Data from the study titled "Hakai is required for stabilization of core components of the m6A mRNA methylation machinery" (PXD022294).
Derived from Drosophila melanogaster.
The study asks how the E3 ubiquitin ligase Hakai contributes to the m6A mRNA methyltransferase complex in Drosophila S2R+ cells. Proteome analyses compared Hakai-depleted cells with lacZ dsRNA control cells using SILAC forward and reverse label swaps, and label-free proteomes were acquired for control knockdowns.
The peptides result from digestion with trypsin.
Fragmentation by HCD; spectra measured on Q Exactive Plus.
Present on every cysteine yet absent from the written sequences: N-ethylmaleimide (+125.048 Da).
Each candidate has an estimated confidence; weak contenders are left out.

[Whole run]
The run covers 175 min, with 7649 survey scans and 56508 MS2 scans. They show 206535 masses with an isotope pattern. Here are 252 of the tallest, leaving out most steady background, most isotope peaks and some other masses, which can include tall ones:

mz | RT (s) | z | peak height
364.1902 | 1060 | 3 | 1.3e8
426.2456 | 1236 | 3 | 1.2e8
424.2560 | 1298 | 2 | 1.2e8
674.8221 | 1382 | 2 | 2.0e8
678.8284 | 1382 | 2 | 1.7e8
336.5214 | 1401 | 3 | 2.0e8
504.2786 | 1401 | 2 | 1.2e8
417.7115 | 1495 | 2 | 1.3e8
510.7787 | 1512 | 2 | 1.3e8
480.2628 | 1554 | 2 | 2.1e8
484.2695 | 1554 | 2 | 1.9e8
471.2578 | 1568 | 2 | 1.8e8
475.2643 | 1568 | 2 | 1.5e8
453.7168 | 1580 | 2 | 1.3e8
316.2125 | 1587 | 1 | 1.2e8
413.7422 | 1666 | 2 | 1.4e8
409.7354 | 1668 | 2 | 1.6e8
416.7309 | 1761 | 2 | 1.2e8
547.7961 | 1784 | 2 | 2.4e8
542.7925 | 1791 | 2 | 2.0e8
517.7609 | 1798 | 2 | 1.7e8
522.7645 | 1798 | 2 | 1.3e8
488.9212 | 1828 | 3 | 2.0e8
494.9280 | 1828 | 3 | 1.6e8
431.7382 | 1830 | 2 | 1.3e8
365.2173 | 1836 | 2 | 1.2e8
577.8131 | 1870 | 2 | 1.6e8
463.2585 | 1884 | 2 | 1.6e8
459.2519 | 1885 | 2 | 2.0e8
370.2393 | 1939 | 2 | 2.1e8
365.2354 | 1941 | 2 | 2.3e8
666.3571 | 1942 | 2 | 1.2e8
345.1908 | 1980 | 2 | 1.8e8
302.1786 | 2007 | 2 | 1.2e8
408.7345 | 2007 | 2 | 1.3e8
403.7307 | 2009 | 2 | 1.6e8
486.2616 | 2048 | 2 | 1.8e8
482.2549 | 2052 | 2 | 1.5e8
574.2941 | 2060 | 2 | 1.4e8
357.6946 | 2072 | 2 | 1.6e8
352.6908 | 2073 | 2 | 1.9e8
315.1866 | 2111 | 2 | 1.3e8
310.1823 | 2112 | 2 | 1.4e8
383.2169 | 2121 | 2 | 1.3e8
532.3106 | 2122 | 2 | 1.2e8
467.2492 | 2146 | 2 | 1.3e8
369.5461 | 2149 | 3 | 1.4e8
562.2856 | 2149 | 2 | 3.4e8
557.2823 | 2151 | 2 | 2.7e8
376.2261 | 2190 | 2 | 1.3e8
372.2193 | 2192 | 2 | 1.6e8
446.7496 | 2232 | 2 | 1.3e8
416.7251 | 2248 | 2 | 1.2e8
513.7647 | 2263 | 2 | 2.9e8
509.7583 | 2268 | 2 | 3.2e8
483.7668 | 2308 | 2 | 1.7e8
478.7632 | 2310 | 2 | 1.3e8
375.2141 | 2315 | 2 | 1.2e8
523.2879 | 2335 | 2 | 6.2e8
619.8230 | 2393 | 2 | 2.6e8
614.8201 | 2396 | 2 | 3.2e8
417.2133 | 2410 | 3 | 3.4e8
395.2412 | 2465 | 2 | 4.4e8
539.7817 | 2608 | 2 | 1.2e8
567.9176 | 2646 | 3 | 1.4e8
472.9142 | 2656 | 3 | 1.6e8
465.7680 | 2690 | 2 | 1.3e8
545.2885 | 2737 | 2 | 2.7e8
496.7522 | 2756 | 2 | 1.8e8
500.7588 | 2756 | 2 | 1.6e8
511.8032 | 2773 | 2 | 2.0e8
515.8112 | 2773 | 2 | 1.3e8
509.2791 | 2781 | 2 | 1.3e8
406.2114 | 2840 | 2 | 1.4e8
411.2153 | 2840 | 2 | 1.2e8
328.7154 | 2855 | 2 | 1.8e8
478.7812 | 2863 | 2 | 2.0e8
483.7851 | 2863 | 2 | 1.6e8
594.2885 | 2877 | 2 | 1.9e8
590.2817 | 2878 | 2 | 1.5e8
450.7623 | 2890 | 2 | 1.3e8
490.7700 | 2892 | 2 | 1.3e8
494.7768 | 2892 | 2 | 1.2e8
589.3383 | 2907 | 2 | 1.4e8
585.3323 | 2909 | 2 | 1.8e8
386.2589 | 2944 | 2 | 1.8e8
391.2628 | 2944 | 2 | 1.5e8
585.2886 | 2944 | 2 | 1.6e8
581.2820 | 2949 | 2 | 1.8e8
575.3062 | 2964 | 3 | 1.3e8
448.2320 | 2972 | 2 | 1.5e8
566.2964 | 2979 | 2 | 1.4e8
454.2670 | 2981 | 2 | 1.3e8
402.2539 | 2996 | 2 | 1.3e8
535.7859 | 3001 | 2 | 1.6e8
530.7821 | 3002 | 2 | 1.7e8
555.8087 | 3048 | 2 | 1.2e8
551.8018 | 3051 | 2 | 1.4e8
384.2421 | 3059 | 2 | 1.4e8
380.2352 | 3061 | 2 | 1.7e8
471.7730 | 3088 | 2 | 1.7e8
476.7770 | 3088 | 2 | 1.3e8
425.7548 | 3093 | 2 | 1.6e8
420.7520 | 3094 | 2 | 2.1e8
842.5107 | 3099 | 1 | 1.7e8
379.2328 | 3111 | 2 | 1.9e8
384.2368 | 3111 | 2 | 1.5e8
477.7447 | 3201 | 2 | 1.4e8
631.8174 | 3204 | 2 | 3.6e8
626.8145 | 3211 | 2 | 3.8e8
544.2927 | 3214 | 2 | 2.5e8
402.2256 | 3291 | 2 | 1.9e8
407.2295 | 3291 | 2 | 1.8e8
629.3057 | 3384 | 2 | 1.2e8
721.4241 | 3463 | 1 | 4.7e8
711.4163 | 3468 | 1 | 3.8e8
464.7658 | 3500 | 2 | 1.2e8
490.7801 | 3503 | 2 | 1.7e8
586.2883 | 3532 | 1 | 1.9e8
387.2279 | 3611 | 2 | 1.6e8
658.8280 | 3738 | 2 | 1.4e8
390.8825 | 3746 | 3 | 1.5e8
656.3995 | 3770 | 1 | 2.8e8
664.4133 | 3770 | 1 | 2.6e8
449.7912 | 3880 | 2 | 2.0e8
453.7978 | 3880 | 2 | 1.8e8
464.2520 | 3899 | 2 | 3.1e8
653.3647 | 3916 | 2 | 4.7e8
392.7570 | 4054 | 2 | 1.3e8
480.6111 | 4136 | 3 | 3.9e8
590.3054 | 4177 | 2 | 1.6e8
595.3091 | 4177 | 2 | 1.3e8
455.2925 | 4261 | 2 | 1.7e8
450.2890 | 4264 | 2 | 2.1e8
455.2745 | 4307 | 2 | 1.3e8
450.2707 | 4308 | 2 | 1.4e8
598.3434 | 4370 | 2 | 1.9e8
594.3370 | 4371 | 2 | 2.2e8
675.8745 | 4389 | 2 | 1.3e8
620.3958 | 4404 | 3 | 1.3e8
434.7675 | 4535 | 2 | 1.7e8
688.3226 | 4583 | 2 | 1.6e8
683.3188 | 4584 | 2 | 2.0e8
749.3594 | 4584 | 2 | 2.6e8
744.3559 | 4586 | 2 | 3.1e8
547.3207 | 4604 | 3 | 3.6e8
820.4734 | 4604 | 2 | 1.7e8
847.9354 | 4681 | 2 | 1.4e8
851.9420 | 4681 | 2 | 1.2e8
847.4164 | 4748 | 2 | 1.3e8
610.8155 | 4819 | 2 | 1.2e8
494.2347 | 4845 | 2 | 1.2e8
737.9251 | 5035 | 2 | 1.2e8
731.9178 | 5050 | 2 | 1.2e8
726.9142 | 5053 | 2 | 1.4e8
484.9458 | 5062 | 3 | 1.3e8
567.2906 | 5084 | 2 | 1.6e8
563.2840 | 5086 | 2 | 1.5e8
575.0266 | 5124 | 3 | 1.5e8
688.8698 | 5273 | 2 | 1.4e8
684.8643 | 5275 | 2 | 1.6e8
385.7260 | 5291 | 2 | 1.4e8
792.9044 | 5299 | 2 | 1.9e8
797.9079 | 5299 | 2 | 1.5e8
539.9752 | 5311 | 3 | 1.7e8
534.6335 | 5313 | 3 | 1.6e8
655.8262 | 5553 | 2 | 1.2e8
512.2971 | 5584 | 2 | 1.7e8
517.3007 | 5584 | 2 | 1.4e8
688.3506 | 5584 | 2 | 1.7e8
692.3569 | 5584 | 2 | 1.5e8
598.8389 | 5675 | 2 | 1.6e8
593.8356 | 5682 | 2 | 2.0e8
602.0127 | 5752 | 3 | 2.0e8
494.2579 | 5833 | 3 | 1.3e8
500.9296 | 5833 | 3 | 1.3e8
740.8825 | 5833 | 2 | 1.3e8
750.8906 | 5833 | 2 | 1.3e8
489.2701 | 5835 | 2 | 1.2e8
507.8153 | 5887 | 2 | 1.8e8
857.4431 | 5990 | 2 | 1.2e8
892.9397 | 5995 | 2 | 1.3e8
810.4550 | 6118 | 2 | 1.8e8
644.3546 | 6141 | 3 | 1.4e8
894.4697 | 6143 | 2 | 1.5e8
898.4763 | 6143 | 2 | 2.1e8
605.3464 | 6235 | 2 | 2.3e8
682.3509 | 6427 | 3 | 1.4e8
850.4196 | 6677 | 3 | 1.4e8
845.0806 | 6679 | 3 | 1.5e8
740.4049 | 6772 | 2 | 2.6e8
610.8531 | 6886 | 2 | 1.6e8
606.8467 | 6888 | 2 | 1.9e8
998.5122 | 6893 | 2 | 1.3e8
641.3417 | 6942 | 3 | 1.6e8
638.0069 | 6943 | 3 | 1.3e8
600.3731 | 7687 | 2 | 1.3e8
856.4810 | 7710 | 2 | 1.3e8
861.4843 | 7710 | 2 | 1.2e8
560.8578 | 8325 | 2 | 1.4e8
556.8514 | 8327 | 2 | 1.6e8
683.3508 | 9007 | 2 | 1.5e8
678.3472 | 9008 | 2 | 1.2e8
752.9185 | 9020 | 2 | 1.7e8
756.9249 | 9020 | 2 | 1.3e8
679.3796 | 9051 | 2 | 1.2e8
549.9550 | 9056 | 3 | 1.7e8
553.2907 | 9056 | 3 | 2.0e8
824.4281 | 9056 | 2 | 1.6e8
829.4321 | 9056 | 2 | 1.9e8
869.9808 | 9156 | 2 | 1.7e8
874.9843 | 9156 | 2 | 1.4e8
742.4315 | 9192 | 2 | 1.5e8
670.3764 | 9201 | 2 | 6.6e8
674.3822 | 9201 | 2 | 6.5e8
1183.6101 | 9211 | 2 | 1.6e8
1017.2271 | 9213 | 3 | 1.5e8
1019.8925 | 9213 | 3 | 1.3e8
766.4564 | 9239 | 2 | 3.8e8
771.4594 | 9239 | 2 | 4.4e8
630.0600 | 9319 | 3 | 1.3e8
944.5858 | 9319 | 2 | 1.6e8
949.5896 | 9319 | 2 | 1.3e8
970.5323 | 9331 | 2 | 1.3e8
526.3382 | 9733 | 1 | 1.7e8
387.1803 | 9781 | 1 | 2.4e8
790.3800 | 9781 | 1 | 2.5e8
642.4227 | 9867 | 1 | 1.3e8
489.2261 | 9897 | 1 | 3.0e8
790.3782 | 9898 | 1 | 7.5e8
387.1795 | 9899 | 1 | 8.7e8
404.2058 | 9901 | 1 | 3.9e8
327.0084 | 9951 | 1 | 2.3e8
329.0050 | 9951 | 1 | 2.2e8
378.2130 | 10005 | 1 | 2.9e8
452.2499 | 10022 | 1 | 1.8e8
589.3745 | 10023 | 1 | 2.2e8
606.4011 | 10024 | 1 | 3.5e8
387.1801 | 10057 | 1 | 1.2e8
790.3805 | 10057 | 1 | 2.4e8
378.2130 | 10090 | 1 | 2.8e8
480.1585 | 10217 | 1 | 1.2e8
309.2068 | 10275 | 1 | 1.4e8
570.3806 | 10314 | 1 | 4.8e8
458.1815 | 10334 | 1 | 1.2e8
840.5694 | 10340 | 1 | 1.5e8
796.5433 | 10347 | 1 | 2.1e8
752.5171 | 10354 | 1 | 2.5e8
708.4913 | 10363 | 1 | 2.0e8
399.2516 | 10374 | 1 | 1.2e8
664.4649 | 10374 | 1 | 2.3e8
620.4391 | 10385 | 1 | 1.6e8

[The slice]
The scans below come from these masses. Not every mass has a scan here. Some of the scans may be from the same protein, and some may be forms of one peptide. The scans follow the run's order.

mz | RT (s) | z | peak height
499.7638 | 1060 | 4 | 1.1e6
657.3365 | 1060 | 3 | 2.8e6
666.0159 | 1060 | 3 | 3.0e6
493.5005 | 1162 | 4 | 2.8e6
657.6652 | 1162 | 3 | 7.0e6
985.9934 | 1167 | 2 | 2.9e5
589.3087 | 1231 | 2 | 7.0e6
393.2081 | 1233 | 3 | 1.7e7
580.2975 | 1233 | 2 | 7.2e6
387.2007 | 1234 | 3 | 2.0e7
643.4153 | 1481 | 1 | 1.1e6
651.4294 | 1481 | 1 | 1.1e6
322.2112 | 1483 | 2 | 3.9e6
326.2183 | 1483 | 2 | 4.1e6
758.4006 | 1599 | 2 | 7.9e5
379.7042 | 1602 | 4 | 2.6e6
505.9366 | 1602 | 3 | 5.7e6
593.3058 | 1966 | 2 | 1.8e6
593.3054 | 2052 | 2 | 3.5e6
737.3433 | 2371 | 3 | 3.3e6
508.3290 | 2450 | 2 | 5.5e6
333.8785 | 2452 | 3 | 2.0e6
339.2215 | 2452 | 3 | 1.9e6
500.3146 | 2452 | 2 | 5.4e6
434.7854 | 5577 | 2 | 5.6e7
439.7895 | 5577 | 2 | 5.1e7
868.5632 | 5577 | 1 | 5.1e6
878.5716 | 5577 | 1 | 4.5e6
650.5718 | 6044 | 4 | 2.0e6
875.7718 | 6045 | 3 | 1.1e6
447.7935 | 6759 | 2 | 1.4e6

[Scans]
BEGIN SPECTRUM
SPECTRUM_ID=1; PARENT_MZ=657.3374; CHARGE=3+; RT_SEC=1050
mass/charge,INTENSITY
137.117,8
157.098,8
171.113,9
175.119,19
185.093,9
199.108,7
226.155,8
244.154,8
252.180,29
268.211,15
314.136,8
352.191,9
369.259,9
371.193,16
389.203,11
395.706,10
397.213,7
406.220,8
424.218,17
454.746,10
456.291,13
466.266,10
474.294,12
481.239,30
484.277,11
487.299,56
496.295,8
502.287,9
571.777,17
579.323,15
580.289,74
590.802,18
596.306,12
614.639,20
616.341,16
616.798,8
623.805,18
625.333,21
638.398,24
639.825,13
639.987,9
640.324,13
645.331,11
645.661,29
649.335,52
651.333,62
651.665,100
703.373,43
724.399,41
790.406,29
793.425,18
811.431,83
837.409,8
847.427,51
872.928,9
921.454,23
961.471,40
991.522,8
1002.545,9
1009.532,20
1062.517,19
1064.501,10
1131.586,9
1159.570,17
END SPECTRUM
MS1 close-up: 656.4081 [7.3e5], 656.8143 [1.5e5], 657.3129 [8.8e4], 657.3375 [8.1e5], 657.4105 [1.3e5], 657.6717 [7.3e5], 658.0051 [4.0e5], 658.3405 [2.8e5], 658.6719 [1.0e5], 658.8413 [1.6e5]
Ranked matches: {"KPAAQEVSPTNGSSEPSKR": 0.99}
Peak identities:
mz,ion
651.665,precursor-NH3+++
811.431,b8
580.289,y11++
651.333,precursor-H2O+++
487.299,y4
847.427,y8
703.373,y6
724.399,b7
961.471,y9
481.239,y9++
790.406,y7
921.454,y18++
625.333,b6
614.639,y18+++
1009.532,b10
1062.517,y10
175.119,y1
590.802,b12++
623.805,y12++
793.425,b8-H2O
1159.570,y11
571.777,y11-NH3++
424.218,y8++
616.341,y5
596.306,int. PAAQEV
454.746,b9++
395.706,y7++
872.928,y17++
352.191,y6++
185.093,int. SP
171.113,int. PT-CO
406.220,b8++
837.409,y16++
157.098,int. SP-CO
244.154,y4++
226.155,b2
314.136,int. SEP
991.522,b10-H2O
397.213,b8-H2O++
199.108,int. PT

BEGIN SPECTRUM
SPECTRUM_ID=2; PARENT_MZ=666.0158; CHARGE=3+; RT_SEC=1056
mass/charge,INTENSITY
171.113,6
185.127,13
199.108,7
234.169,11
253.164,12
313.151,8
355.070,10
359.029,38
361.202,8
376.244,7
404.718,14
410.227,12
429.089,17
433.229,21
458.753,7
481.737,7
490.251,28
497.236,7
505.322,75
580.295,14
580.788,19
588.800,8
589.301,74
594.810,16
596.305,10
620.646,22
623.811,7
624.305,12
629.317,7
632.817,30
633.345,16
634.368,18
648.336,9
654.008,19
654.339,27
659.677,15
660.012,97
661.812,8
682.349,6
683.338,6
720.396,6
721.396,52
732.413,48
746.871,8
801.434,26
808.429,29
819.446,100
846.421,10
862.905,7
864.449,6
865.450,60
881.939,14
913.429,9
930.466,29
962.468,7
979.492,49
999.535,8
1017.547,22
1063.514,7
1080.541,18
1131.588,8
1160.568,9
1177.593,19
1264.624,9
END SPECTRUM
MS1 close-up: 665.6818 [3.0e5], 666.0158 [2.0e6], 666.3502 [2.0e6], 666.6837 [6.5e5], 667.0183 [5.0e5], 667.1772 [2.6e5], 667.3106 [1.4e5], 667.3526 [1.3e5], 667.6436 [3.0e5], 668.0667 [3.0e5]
Ranked matches: {"K[Label:13C(6)15N(2)]PAAQEVSPTNGSSEPSK[Label:13C(6)15N(2)]R[Label:13C(6)15N(4)]": 0.99}
Peak identities:
mz,ion
819.446,b8
660.012,precursor-H2O+++
505.322,y4
589.301,y11++
865.450,y8
721.396,y6
979.492,y9
732.413,b7
632.817,y12++
930.466,y18++
808.429,y7
490.251,y9++
801.434,b8-H2O
1017.547,b10
620.646,y18+++
433.229,y8++
580.788,y11-NH3++
1177.593,y11
634.368,y5
1080.541,y10
633.345,b6
594.810,b12++
580.295,y11-H2O++
404.718,y7++
881.939,y17++
185.127,y1
253.164,y4++
624.305,y12-NH3++
410.227,b8++
234.169,b2
596.305,int. PAAQEV
846.421,y16++
1264.624,y12
1160.568,y11-NH3
361.202,y6++
999.535,b10-H2O
313.151,int. PTN
746.871,y14++
1131.588,b11
376.244,b4
623.811,y12-H2O++
1063.514,y10-NH3
962.468,y9-NH3
458.753,b9++
629.317,b13-H2O++
481.737,y9-NH3++
199.108,int. PT
497.236,int. PAAQE
682.349,y13++
171.113,int. PT-CO

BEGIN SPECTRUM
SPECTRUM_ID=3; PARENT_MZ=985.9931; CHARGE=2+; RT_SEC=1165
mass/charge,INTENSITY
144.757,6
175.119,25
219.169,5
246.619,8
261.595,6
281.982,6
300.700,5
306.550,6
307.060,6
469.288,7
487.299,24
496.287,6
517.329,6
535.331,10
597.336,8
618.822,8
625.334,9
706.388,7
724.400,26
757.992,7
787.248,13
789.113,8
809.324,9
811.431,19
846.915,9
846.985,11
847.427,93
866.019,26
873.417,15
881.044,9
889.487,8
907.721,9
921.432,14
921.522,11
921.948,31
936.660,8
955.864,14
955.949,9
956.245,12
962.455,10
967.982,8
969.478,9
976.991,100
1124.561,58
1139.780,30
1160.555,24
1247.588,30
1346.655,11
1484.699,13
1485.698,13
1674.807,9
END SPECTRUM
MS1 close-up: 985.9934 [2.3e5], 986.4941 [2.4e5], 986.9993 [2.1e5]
Against scan 1, this peptide measures about 0.98 Da heavier. Recurring here: scan 1's b6, b7, b8, y1, y4 and y8. Shifted by that mass, divided by the ion's charge: that scan's y9 to 962.455, y11 to 1160.555, y17++ to 873.417, y18++ to 921.948.
Ranked matches: {"KPAAQEVSPTN[Deamidated]GSSEPSKR": 0.99}
Peak identities:
mz,ion
976.991,precursor-H2O++
847.427,y8
1124.561,b11
921.948,y18++
1247.588,y12
724.400,b7
175.119,y1
487.299,y4
1160.555,y11
811.431,b8
873.417,y17++
1485.698,b15 isotope
1484.699,b15
1346.655,y13
962.455,y9
1674.807,y16
625.334,b6
597.336,a6
469.288,y4-H2O
706.388,b7-H2O
496.287,b5

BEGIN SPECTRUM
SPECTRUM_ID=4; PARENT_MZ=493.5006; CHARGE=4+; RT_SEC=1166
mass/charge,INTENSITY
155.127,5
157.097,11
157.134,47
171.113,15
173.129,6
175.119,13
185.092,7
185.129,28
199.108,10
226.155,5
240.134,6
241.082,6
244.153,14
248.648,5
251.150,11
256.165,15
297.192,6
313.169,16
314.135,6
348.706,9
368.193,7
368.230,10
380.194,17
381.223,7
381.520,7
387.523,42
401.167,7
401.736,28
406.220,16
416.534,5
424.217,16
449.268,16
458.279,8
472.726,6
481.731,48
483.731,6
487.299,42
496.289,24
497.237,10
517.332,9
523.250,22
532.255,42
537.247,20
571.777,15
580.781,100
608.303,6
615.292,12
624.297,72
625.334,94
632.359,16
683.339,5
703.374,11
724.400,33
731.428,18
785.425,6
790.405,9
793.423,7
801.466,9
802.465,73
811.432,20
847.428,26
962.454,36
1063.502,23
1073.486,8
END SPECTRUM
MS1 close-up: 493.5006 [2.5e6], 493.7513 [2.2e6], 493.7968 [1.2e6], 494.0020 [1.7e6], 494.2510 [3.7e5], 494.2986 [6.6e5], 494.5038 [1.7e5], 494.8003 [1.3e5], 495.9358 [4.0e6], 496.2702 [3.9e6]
The same neutral mass as scan 3, in a different charge state and at about the same time. Recurring here: that scan's b5, b6, b7, b8, y1, y4, y8 and y9.
Ranked matches: {"KPAAQEVSPTN[Deamidated]GSSEPSKR": 0.99}
Peak identities:
mz,ion
580.781,y11++
625.334,b6
624.297,y12++
481.731,y9++
532.255,y10++
387.523,y11+++
487.299,y4
962.454,y9
724.400,b7
847.428,y8
496.289,b5
1063.502,y10
523.250,y10-H2O++
811.432,b8
424.217,y8++
313.169,b6++
406.220,b8++
571.777,y11-H2O++
171.113,int. PT-CO
244.153,y4++
175.119,y1
615.292,y12-H2O++
157.097,int. SP-CO
703.374,y6
368.230,b4
497.237,int. PAAQE
199.108,int. PT
790.405,y7
185.092,int. SP
793.423,b8-H2O
368.193,int. PAAQ
401.167,int. SPTN[Deamidated]
240.134,b5-NH3++
314.135,int. PTN[Deamidated]
472.726,y9-H2O++
297.192,b3
608.303,b6-NH3
226.155,b2
416.534,y12+++
248.648,b5++

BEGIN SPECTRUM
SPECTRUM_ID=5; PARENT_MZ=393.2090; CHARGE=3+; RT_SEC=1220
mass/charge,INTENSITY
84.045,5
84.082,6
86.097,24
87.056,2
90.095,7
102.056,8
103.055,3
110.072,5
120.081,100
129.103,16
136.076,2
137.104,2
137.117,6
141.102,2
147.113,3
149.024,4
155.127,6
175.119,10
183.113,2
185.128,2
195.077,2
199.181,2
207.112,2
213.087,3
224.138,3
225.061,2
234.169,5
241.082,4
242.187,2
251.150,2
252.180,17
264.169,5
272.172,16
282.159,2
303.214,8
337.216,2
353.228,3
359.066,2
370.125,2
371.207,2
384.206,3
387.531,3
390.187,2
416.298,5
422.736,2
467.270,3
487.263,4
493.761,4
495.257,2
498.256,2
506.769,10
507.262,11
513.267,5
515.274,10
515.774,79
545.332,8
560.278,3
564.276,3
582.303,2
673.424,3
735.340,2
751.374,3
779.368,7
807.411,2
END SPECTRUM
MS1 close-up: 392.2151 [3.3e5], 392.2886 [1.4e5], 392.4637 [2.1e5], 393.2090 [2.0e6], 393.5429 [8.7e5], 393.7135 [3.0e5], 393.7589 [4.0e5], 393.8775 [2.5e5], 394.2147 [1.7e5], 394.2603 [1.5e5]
Ranked matches: {"FGR[Label:13C(6)15N(4)]PNENTPK[Label:13C(6)15N(2)]": 0.99}
Peak identities:
mz,ion
120.081,imm F
515.774,y9++
252.180,y2
507.262,y9-NH3++
506.769,y9-H2O++
102.056,imm E
137.117,y1-H2O
155.127,y1
84.045,imm E-H2O
234.169,y2-H2O
264.169,int. R[Label:13C(6)15N(4)]P
487.263,y8++
224.138,int. GR[Label:13C(6)15N(4)]
387.531,precursor-NH3+++
353.228,y3
467.270,y4
582.303,b5
371.207,b3
807.411,y7
87.056,imm N

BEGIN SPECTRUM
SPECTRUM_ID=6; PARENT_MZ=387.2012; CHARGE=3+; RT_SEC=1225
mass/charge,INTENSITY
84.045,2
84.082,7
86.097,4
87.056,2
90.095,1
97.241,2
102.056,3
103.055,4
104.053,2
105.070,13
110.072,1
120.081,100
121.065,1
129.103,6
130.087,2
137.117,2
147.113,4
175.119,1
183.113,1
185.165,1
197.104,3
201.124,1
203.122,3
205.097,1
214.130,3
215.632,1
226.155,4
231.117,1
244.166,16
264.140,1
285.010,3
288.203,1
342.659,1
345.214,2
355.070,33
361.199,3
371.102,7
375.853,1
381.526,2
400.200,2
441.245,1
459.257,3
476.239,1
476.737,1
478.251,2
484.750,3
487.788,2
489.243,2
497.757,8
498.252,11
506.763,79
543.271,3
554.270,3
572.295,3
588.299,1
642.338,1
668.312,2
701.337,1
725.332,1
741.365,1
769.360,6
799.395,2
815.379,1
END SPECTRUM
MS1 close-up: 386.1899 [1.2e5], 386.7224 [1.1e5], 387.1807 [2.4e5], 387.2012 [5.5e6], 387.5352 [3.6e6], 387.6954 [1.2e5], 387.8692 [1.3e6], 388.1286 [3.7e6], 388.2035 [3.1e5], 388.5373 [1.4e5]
Ranked matches: {"FGRPNENTPK": 0.99}
Peak identities:
mz,ion
120.081,imm F
506.763,y9++
244.166,y2
498.252,y9-NH3++
497.757,y9-H2O++
84.082,imm K-NH3
129.103,y1-H2O
226.155,y2-H2O
147.113,y1
102.056,imm E
214.130,int. GR
572.295,b5
459.257,y4
361.199,b3
478.251,y8++
130.087,y1-NH3
345.214,y3
799.395,y7
381.526,precursor-NH3+++
87.056,imm N
84.045,imm E-H2O
400.200,y7++
342.659,b6-NH3++
701.337,b6
815.379,b7
588.299,y5
205.097,b2
441.245,y4-H2O

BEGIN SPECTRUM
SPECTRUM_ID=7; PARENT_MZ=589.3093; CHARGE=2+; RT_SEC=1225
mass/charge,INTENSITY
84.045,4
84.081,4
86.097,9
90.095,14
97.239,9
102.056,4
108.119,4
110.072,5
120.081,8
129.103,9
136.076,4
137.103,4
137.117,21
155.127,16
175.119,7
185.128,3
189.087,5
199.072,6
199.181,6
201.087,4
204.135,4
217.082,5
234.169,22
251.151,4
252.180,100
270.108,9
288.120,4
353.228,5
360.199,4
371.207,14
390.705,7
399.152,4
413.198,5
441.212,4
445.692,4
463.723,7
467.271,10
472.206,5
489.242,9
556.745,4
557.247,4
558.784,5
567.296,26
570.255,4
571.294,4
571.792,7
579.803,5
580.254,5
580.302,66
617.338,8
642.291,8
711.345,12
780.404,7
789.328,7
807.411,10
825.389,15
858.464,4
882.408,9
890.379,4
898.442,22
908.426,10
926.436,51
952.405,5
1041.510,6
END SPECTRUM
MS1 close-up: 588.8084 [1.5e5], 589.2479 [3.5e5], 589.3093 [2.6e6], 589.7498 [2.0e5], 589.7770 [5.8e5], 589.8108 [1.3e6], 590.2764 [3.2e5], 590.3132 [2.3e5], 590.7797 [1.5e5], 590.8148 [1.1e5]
Same neutral mass as scan 5, at another charge and at about the same time. Recurring here: that scan's b3, y1, y2, y3, y4 and y7.
Ranked matches: {"FGR[Label:13C(6)15N(4)]PNENTPK[Label:13C(6)15N(2)]": 0.99}
Peak identities:
mz,ion
252.180,y2
580.302,precursor-H2O++
926.436,b8
898.442,a8
234.169,y2-H2O
137.117,y1-H2O
155.127,y1
825.389,b7
371.207,b3
711.345,b6
467.271,y4
807.411,y7
908.426,b8-H2O
120.081,imm F
463.723,b8++
413.198,b7++
353.228,y3
102.056,imm E
84.045,imm E-H2O

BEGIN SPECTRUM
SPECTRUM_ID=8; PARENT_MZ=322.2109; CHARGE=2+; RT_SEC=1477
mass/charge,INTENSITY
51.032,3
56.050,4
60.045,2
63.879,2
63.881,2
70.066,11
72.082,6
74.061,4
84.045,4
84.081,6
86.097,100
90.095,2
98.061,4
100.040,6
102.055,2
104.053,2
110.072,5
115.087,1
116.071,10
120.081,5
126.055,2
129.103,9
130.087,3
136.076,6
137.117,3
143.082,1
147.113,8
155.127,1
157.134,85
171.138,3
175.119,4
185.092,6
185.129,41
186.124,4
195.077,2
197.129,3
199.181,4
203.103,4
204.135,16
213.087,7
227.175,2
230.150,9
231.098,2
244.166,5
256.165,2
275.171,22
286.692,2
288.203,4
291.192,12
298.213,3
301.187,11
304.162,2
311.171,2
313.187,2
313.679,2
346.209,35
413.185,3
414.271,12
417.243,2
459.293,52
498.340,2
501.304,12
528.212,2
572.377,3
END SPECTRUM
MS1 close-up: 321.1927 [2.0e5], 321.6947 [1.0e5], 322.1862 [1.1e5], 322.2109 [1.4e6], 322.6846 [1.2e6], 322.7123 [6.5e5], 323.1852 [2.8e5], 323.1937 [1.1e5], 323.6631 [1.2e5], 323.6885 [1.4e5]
Ranked matches: {"ALIAAGK": 0.98}
Peak identities:
mz,ion
86.097,imm L/I
157.134,a2
459.293,y5
185.129,b2
346.209,y4
275.171,y3
204.135,y2
129.103,y1-H2O
230.150,y5++
147.113,y1
84.081,imm K-NH3
199.181,int. LI-CO
186.124,y2-H2O
572.377,y6
130.087,y1-NH3
298.213,b3
286.692,y6++
227.175,int. LI
256.165,int. IAA
313.187,int. IAAG
115.087,int. AA-CO
143.082,int. AA

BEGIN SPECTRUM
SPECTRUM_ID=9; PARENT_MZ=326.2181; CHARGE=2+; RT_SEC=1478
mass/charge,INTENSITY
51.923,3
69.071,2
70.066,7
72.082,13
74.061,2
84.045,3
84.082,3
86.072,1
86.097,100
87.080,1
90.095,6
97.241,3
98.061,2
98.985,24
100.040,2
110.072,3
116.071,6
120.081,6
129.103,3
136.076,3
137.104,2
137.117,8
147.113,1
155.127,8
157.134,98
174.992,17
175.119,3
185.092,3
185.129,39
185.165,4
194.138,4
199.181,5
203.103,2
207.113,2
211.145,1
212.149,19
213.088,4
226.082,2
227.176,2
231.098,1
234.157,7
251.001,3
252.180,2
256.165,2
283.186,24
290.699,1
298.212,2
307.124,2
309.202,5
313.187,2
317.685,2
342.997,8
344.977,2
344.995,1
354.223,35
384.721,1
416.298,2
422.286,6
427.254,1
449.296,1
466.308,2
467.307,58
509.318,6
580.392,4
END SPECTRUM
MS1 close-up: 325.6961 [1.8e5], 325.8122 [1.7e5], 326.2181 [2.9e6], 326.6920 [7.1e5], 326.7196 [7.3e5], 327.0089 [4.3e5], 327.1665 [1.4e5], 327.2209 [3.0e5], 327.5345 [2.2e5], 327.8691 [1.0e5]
Relative to scan 8, this peptide measures about 8.01 Da heavier. Recurring here: that scan's b2 and b3. Moved by the same mass: that scan's y1 to 155.127, y2 to 212.149, y3 to 283.186, y4 to 354.223, y5 to 467.307.
Ranked matches: {"ALIAAGK[Label:13C(6)15N(2)]": 0.99}
Peak identities:
mz,ion
86.097,imm L/I
157.134,a2
467.307,y5
185.129,b2
354.223,y4
283.186,y3
212.149,y2
155.127,y1
137.117,y1-H2O
234.157,y5++
199.181,int. LI-CO
194.138,y2-H2O
580.392,y6
298.212,b3
313.187,int. IAAG
227.176,int. LI
256.165,int. IAA
290.699,y6++

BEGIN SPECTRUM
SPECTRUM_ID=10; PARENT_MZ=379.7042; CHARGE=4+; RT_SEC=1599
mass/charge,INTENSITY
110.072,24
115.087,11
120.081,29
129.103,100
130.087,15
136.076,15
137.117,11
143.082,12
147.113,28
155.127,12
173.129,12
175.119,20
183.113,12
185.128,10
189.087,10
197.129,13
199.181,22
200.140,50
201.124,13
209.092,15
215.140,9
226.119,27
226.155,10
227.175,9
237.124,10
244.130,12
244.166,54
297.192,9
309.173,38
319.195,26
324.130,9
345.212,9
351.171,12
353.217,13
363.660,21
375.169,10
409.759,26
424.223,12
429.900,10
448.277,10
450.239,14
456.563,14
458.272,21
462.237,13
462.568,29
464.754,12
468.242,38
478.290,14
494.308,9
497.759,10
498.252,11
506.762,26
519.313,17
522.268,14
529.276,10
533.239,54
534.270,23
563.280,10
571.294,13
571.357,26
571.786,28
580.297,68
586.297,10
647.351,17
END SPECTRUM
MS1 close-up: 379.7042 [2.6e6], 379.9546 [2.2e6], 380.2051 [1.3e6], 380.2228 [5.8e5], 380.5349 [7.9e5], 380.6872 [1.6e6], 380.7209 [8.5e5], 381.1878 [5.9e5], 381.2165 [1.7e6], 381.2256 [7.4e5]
Relative to scan 6, the neutral mass is about 356.21 Da heavier. The peaks in common include scan 6's y1, y2, y3 and y9++.
Ranked matches: {"LDKFGRPNENTPK": 0.99}
Peak identities:
mz,ion
129.103,y1-H2O
580.297,y10++
244.166,y2
468.242,y12+++
120.081,imm F
571.786,y10-NH3++
147.113,y1
506.762,y9++
130.087,y1-NH3
571.294,y10-H2O++
201.124,a2
244.130,b4-NH3++
464.754,b8++
498.252,y9-NH3++
429.900,y11+++
586.297,b10++
226.155,y2-H2O
529.276,b9++
497.759,y9-H2O++
345.212,y3

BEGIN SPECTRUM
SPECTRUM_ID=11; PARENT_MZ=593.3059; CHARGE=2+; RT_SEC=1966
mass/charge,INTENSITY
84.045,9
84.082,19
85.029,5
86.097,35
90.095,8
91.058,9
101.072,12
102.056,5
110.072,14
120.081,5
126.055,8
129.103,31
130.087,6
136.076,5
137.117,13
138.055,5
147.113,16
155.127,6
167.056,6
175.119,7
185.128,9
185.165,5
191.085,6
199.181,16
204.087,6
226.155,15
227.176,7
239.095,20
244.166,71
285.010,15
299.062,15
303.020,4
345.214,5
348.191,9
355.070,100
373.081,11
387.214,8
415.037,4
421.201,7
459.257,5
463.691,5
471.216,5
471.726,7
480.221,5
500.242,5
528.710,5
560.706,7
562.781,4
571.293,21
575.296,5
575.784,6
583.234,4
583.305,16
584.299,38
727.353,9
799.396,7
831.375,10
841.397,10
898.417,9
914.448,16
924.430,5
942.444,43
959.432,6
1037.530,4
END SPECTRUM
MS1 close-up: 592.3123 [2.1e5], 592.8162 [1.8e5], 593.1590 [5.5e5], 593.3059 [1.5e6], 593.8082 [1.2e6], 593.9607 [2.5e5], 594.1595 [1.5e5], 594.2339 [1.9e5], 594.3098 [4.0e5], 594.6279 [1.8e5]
Against scan 6, this peptide measures about 26.02 Da heavier. Recurring here: that scan's y1, y2, y3, y4 and y7. Shifted by that mass: that scan's b3 to 387.214, b6 to 727.353, b7 to 841.397.
Ranked matches: {"[Delta:H(2)C(2)]-FGRPNENTPK": 0.70}
Peak identities:
mz,ion
244.166,y2
942.444,b8
584.299,precursor-H2O++
129.103,y1-H2O
84.082,imm K-NH3
914.448,a8
147.113,y1
226.155,y2-H2O
841.397,b7
84.045,imm E-H2O
727.353,b6
387.214,b3
421.201,b7++
799.396,y7
471.726,b8++
130.087,y1-NH3
459.257,y4
120.081,imm F
102.056,imm E
345.214,y3
924.430,b8-H2O

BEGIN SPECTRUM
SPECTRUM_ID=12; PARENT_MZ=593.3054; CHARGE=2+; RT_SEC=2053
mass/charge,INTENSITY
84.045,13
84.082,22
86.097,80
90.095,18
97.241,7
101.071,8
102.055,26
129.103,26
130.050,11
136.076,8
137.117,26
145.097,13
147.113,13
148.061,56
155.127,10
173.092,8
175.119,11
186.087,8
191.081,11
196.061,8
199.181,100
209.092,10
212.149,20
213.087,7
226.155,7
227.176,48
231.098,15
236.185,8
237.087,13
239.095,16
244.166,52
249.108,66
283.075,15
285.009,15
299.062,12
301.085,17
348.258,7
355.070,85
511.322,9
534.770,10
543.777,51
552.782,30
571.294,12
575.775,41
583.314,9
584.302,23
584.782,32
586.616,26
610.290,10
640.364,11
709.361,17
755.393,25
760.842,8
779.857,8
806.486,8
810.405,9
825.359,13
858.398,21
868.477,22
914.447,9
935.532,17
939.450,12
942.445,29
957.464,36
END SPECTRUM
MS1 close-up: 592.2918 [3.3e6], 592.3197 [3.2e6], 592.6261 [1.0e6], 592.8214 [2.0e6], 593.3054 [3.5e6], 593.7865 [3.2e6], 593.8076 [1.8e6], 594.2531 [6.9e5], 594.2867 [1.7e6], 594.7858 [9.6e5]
Ranked matches: unassigned

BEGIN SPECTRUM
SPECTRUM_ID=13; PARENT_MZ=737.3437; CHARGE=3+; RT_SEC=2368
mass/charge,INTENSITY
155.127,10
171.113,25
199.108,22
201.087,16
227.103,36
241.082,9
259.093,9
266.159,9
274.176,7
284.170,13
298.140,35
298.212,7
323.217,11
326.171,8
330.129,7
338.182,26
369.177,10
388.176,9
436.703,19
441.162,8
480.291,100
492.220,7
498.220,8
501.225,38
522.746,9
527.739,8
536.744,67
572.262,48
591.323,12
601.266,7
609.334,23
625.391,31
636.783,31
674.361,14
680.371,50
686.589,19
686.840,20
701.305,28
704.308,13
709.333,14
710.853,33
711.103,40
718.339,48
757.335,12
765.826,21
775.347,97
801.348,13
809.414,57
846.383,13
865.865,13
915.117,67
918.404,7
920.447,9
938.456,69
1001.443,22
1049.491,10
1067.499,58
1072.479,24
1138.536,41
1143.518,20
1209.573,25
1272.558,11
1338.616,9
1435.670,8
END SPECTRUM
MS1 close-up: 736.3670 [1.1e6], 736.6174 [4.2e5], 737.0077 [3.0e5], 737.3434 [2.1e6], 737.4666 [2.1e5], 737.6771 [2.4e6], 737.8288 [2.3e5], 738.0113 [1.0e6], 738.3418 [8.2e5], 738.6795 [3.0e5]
Ranked matches: {"HK[Label:13C(6)15N(2)]GDEEAPEAAEEEAEPVEK[Label:13C(6)15N(2)]": 0.99}
Peak identities:
mz,ion
480.291,y4
775.347,b7
938.456,y8
536.744,b10++
1067.499,y9
809.414,y7
680.371,y6
718.339,y13++
572.262,b11++
1138.536,y10
501.225,b9++
227.103,int. PE
298.140,int. EAP
636.783,b12++
701.305,b13++
1209.573,y11
1072.479,b10
609.334,y5
1001.443,b9
199.108,int. PE-CO
765.826,b14++
1143.518,b11
436.703,b8++
201.087,int. EA
709.333,y13-H2O++
704.308,b6
284.170,y2
865.865,b16++
801.348,b15++
591.323,y5-H2O
757.335,b7-H2O
1272.558,b12
1049.491,y9-H2O
369.177,int. APEA
155.127,y1
259.093,int. EE
241.082,int. EE-H2O
266.159,y2-H2O
1338.616,y12
388.176,b7++
920.447,y8-H2O
498.220,int. PEAAE
1435.670,y13
527.739,b10-H2O++
326.171,int. EPV
492.220,b9-H2O++
274.176,b2
330.129,int. EEA

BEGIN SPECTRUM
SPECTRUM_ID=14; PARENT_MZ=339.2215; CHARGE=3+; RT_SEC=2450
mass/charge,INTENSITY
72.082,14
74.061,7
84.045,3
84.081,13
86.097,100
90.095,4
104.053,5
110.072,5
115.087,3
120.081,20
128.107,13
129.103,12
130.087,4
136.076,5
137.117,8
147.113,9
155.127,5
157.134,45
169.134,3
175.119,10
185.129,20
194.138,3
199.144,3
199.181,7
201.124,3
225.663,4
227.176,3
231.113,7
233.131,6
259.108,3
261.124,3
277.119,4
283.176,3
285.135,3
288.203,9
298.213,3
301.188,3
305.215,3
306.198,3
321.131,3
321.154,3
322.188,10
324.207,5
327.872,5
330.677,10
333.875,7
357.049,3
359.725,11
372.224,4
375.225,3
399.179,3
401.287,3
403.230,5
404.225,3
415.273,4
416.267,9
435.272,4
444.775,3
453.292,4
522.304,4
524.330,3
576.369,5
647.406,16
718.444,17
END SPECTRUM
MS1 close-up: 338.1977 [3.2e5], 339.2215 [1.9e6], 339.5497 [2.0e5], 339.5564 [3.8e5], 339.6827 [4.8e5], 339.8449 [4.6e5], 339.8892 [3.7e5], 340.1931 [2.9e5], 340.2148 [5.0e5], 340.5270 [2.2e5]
Against scan 9, this peptide measures about 364.22 Da heavier. The peaks in common include that scan's b2, b3 and y1. Moved by the same mass, divided by the ion's charge: that scan's y2 to 576.369 (y5 here), y3 to 647.406 (y6 here), y4 to 718.444 (y7 here), y5++ to 416.267 (y8++ here).
Ranked matches: {"ALIAAGK[Label:13C(6)15N(2)]LDK[Label:13C(6)15N(2)]": 0.98}
Peak identities:
mz,ion
86.097,imm L/I
157.134,a2
185.129,b2
718.444,y7
647.406,y6
359.725,y7++
416.267,y8++
137.117,y1-H2O
199.181,int. LI-CO
155.127,y1
324.207,y6++
576.369,y5
298.213,b3
227.176,int. LI
194.138,int. GK[Label:13C(6)15N(2)]

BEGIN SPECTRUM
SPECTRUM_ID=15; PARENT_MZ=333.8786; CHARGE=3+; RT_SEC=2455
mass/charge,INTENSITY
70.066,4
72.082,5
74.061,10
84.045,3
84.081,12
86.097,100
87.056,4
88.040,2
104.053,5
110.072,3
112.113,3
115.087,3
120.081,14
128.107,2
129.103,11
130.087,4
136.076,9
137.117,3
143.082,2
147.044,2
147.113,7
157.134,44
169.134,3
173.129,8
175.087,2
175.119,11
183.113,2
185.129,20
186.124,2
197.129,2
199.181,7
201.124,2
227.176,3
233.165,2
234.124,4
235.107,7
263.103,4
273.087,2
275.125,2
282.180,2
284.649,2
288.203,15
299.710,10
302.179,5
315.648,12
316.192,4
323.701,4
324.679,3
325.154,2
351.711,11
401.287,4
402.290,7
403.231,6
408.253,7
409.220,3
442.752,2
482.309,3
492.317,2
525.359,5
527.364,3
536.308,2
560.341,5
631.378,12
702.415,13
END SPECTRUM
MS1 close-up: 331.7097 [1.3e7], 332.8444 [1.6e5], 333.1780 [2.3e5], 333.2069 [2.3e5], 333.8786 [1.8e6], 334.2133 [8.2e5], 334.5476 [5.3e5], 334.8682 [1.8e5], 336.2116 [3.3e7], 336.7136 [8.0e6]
Relative to scan 14, this peptide measures about 16.03 Da lighter. Shared peaks include scan 14's b2. Shifted by that mass, divided by the ion's charge: scan 14's y5 to 560.341, y6 to 631.378, y6++ to 316.192, y7 to 702.415, y7++ to 351.711.
Ranked matches: {"ALIAAGKLDK": 0.95}
Peak identities:
mz,ion
86.097,imm L/I
157.134,a2
185.129,b2
702.415,y7
84.081,imm K-NH3
631.378,y6
129.103,y1-H2O
351.711,y7++
74.061,y1++
199.181,int. LI-CO
408.253,y8++
147.113,y1
560.341,y5
316.192,y6++
130.087,y1-NH3
115.087,int. AA-CO
227.176,int. LI
88.040,imm D
143.082,int. AA
186.124,int. GK

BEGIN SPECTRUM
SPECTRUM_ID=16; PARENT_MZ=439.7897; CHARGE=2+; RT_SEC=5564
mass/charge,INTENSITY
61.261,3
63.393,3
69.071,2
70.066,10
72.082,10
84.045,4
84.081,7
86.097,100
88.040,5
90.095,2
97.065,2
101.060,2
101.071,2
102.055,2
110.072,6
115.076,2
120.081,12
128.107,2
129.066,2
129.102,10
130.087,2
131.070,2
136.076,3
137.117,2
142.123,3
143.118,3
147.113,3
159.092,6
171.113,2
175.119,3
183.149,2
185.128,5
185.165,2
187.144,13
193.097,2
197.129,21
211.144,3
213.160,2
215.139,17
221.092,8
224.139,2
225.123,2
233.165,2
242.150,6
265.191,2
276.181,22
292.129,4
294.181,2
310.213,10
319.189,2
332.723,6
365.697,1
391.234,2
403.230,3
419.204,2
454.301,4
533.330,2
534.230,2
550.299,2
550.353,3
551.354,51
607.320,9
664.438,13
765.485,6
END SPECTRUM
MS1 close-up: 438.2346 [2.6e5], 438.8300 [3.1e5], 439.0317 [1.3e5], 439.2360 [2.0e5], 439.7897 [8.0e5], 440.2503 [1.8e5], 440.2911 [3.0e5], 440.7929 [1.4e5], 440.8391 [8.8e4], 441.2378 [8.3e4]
Ranked matches: {"ITLPGVLR[Label:13C(6)15N(4)]": 0.99}
Peak identities:
mz,ion
86.097,imm L/I
551.354,y5
276.181,y5++
197.129,b2-H2O
215.139,b2
187.144,a2
664.438,y6
72.082,imm V
310.213,b3-H2O
70.066,imm P
332.723,y6++
765.485,y7
185.128,y1
454.301,y4
211.144,int. LP
183.149,int. LP-CO
213.160,int. VL
185.165,int. VL-CO

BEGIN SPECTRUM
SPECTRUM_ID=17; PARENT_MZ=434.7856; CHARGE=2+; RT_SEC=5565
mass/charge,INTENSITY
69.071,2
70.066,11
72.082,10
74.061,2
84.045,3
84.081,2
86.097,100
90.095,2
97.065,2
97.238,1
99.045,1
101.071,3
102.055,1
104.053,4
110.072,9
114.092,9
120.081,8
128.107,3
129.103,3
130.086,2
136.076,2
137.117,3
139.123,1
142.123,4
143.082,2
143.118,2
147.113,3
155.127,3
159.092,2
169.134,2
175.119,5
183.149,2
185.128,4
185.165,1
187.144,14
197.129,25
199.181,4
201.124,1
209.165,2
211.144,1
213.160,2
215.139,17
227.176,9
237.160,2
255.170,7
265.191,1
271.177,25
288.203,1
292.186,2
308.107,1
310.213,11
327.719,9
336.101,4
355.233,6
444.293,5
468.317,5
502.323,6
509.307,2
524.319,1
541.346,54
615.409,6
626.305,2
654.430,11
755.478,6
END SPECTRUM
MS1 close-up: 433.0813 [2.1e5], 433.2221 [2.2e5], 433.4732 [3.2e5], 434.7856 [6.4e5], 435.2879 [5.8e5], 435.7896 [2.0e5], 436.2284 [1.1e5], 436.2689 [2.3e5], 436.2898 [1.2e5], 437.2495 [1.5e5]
Against scan 16, the neutral mass is about 10.01 Da lighter. The peaks in common include that scan's b2. Shifted by that mass, divided by the ion's charge: that scan's y1 to 175.119, y4 to 444.293, y5 to 541.346, y5++ to 271.177, y6 to 654.430.
Ranked matches: {"ITLPGVLR": 0.99}
Peak identities:
mz,ion
86.097,imm L/I
541.346,y5
197.129,b2-H2O
271.177,y5++
215.139,b2
187.144,a2
70.066,imm P
310.213,b3-H2O
654.430,y6
72.082,imm V
327.719,y6++
755.478,y7
175.119,y1
444.293,y4
213.160,int. VL
74.061,imm T
183.149,int. LP-CO
185.165,int. VL-CO
211.144,int. LP
524.319,y5-NH3
288.203,y2

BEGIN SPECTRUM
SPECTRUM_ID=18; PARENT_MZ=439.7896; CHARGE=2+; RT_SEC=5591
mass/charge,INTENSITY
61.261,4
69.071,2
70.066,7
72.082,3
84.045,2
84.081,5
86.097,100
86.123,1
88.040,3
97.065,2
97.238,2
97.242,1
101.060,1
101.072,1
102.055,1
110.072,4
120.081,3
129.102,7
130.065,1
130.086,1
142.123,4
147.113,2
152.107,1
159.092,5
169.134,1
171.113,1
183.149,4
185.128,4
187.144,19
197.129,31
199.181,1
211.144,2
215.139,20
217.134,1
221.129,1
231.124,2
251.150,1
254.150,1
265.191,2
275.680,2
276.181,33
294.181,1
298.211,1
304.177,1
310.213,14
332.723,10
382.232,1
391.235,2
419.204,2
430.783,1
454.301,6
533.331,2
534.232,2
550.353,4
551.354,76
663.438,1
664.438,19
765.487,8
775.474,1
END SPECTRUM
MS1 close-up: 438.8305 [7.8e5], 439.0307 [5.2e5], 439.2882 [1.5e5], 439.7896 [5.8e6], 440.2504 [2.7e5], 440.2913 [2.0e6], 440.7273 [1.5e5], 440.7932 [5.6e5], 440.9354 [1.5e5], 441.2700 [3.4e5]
Same precursor as scan 16 and at about the same time. Recurring here: that scan's b2, y1, y4, y5, y5++, y6, y6++ and y7.
Ranked matches: {"ITLPGVLR[Label:13C(6)15N(4)]": 0.99}
Peak identities:
mz,ion
86.097,imm L/I
551.354,y5
276.181,y5++
197.129,b2-H2O
215.139,b2
664.438,y6
187.144,a2
310.213,b3-H2O
332.723,y6++
765.487,y7
70.066,imm P
454.301,y4
185.128,y1
183.149,int. LP-CO
72.082,imm V
211.144,int. LP
298.211,y2
254.150,int. PGV
430.783,precursor-H2O++

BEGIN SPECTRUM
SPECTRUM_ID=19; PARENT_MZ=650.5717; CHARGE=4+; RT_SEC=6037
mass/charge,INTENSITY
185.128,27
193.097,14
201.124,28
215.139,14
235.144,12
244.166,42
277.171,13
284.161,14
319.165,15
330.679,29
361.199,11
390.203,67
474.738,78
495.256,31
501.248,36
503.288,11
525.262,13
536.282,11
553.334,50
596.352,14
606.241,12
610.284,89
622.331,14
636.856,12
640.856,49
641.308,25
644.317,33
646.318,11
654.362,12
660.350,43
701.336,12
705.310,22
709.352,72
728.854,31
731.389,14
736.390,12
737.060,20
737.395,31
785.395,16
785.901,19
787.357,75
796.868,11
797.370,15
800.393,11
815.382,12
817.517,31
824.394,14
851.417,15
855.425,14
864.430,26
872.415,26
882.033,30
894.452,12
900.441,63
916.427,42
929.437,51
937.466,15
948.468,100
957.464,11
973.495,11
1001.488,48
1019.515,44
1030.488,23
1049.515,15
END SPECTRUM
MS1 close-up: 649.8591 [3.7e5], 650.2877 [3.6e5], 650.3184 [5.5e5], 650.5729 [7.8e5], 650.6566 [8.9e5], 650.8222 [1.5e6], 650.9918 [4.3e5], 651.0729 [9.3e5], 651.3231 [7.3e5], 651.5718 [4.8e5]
Compared with scan 6, this peptide measures about 1439.68 Da heavier. Recurring here: scan 6's b3, b6 and b7.
Ranked matches: {"FGRPNENTPKEWLTGYVDYNAK": 0.99}
Peak identities:
mz,ion
610.284,y5
709.352,y6
929.437,y8
916.427,b8
728.854,b12++
495.256,y4
201.124,y2-NH3
864.430,b15++
872.415,y7
1030.488,y9
785.901,b13++ isotope
785.395,b13++
797.370,b7-H2O
855.425,b15-H2O++
701.336,b6
654.362,int. PKEWL
815.382,b7
361.199,b3
646.318,precursor-NH3++++

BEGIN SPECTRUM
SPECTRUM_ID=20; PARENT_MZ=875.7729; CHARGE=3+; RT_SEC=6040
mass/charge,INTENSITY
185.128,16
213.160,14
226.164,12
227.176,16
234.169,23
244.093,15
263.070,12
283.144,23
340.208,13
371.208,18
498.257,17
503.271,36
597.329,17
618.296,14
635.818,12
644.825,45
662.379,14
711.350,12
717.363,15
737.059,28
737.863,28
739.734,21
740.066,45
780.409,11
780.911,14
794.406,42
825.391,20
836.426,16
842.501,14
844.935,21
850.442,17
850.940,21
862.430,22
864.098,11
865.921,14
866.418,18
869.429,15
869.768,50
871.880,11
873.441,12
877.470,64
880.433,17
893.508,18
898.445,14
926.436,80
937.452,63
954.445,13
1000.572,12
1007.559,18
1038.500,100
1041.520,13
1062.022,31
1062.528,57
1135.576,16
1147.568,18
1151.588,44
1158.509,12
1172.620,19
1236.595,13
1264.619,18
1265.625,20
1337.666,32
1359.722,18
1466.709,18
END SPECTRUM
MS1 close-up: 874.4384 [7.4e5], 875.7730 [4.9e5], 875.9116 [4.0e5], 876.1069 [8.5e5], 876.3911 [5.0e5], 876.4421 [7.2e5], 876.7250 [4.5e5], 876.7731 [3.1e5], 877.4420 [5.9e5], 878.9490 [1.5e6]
Relative to scan 7, this peptide measures about 1447.69 Da heavier. Shared peaks include scan 7's b3, b6, b7 and b8.
Ranked matches: {"FGR[Label:13C(6)15N(4)]PNENTPK[Label:13C(6)15N(2)]EWLTGYVDYNAK[Label:13C(6)15N(2)]": 0.99}
Peak identities:
mz,ion
1038.500,y9
926.436,b8
937.452,y8
1062.528,b18++ isotope
869.768,precursor-H2O+++
644.825,b11++
1151.588,y10
794.406,b13++
503.271,y4
1337.666,y11
1062.022,b18++
737.863,b12++
234.169,int. PK[Label:13C(6)15N(2)]
283.144,b5-NH3++
850.940,y14++ isotope
844.935,b14++
825.391,b7
1466.709,y12
371.208,b3
850.442,y14++
880.433,y7
836.426,b14-NH3++
244.093,int. NE
717.363,y6
898.445,a8
662.379,int. PK[Label:13C(6)15N(2)]EWL
618.296,y5
340.208,y3
873.441,b15++
635.818,b11-H2O++
226.164,y2
711.350,b6

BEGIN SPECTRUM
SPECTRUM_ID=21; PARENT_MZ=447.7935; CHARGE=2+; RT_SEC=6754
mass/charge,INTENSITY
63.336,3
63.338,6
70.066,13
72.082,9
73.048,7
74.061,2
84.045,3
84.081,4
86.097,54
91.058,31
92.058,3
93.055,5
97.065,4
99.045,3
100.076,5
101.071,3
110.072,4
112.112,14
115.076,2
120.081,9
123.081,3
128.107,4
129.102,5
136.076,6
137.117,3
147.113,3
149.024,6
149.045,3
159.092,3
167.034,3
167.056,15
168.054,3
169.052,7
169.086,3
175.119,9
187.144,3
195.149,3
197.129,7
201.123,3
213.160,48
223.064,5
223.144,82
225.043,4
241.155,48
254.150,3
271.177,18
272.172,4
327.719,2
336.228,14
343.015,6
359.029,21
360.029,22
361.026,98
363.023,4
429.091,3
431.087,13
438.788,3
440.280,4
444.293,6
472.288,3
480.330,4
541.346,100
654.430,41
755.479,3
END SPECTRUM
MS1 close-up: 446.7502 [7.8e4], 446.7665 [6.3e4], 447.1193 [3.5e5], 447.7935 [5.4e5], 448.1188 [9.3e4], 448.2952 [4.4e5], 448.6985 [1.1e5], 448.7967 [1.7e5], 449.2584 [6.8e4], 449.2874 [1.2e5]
Against scan 17, this peptide measures about 26.02 Da heavier. The peaks in common include scan 17's y1, y4, y5, y5++, y6, y6++ and y7. Shifted by that mass: that scan's b2 to 241.155.
Ranked matches: {"[Delta:H(2)C(2)]-ITLPGVLR": 0.85}
Peak identities:
mz,ion
541.346,y5
223.144,b2-H2O
86.097,imm L/I
213.160,a2
241.155,b2
654.430,y6
271.177,y5++
336.228,b3-H2O
112.112,a1
70.066,imm P
72.082,imm V
175.119,y1
444.293,y4
755.479,y7
438.788,precursor-H2O++
254.150,int. PGV
327.719,y6++
74.061,imm T

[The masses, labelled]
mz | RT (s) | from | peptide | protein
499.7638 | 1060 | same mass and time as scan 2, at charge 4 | K[Label:13C(6)15N(2)]PAAQEVSPTNGSSEPSK[Label:13C(6)15N(2)]R[Label:13C(6)15N(4)] | Nop60B
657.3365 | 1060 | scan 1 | KPAAQEVSPTNGSSEPSKR | Nop60B
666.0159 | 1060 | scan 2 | K[Label:13C(6)15N(2)]PAAQEVSPTNGSSEPSK[Label:13C(6)15N(2)]R[Label:13C(6)15N(4)] | Nop60B
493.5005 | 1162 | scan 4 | KPAAQEVSPTN[Deamidated]GSSEPSKR | Nop60B
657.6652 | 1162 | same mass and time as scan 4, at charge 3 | KPAAQEVSPTN[Deamidated]GSSEPSKR | Nop60B
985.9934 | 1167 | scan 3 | KPAAQEVSPTN[Deamidated]GSSEPSKR | Nop60B
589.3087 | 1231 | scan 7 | FGR[Label:13C(6)15N(4)]PNENTPK[Label:13C(6)15N(2)] | Nop60B
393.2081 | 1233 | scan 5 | FGR[Label:13C(6)15N(4)]PNENTPK[Label:13C(6)15N(2)] | Nop60B
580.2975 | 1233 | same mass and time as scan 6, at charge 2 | FGRPNENTPK | Nop60B
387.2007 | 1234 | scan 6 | FGRPNENTPK | Nop60B
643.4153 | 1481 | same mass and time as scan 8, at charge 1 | ALIAAGK | Nop60B
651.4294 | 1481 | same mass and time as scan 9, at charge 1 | ALIAAGK[Label:13C(6)15N(2)] | Nop60B
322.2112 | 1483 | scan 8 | ALIAAGK | Nop60B
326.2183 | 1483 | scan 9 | ALIAAGK[Label:13C(6)15N(2)] | Nop60B
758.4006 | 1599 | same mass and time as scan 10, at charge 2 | LDKFGRPNENTPK | Nop60B
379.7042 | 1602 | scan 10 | LDKFGRPNENTPK | Nop60B
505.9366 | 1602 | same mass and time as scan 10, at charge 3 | LDKFGRPNENTPK | Nop60B
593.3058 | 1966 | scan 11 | [Delta:H(2)C(2)]-FGRPNENTPK (uncertain) | Nop60B, if the peptide is right
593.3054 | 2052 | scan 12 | unknown | -
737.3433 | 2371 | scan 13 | HK[Label:13C(6)15N(2)]GDEEAPEAAEEEAEPVEK[Label:13C(6)15N(2)] | Nop60B
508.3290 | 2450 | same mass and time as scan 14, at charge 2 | ALIAAGK[Label:13C(6)15N(2)]LDK[Label:13C(6)15N(2)] | Nop60B
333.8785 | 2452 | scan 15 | ALIAAGKLDK | Nop60B
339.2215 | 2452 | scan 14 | ALIAAGK[Label:13C(6)15N(2)]LDK[Label:13C(6)15N(2)] | Nop60B
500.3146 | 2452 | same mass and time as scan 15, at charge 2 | ALIAAGKLDK | Nop60B
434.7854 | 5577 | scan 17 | ITLPGVLR | Nop60B
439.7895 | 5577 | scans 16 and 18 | ITLPGVLR[Label:13C(6)15N(4)] | Nop60B
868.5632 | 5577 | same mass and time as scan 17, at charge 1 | ITLPGVLR | Nop60B
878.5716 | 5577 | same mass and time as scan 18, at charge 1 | ITLPGVLR[Label:13C(6)15N(4)] | Nop60B
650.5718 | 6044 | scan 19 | FGRPNENTPKEWLTGYVDYNAK | Nop60B
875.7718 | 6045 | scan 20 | FGR[Label:13C(6)15N(4)]PNENTPK[Label:13C(6)15N(2)]EWLTGYVDYNAK[Label:13C(6)15N(2)] | Nop60B
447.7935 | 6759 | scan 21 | [Delta:H(2)C(2)]-ITLPGVLR | Nop60B

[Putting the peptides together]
- Scans 1, 2, 3, 4, 5, 6, 7, 8, 9, 10, 13, 14, 15, 16, 17, 18, 19, 20 and 21: 8 peptides of H/ACA ribonucleoprotein complex subunit 4 (Nop60B, O44081). These scans cover residues 313-320, 389-439 and 470-489 of its 508 residues. Scan 11 may belong here too.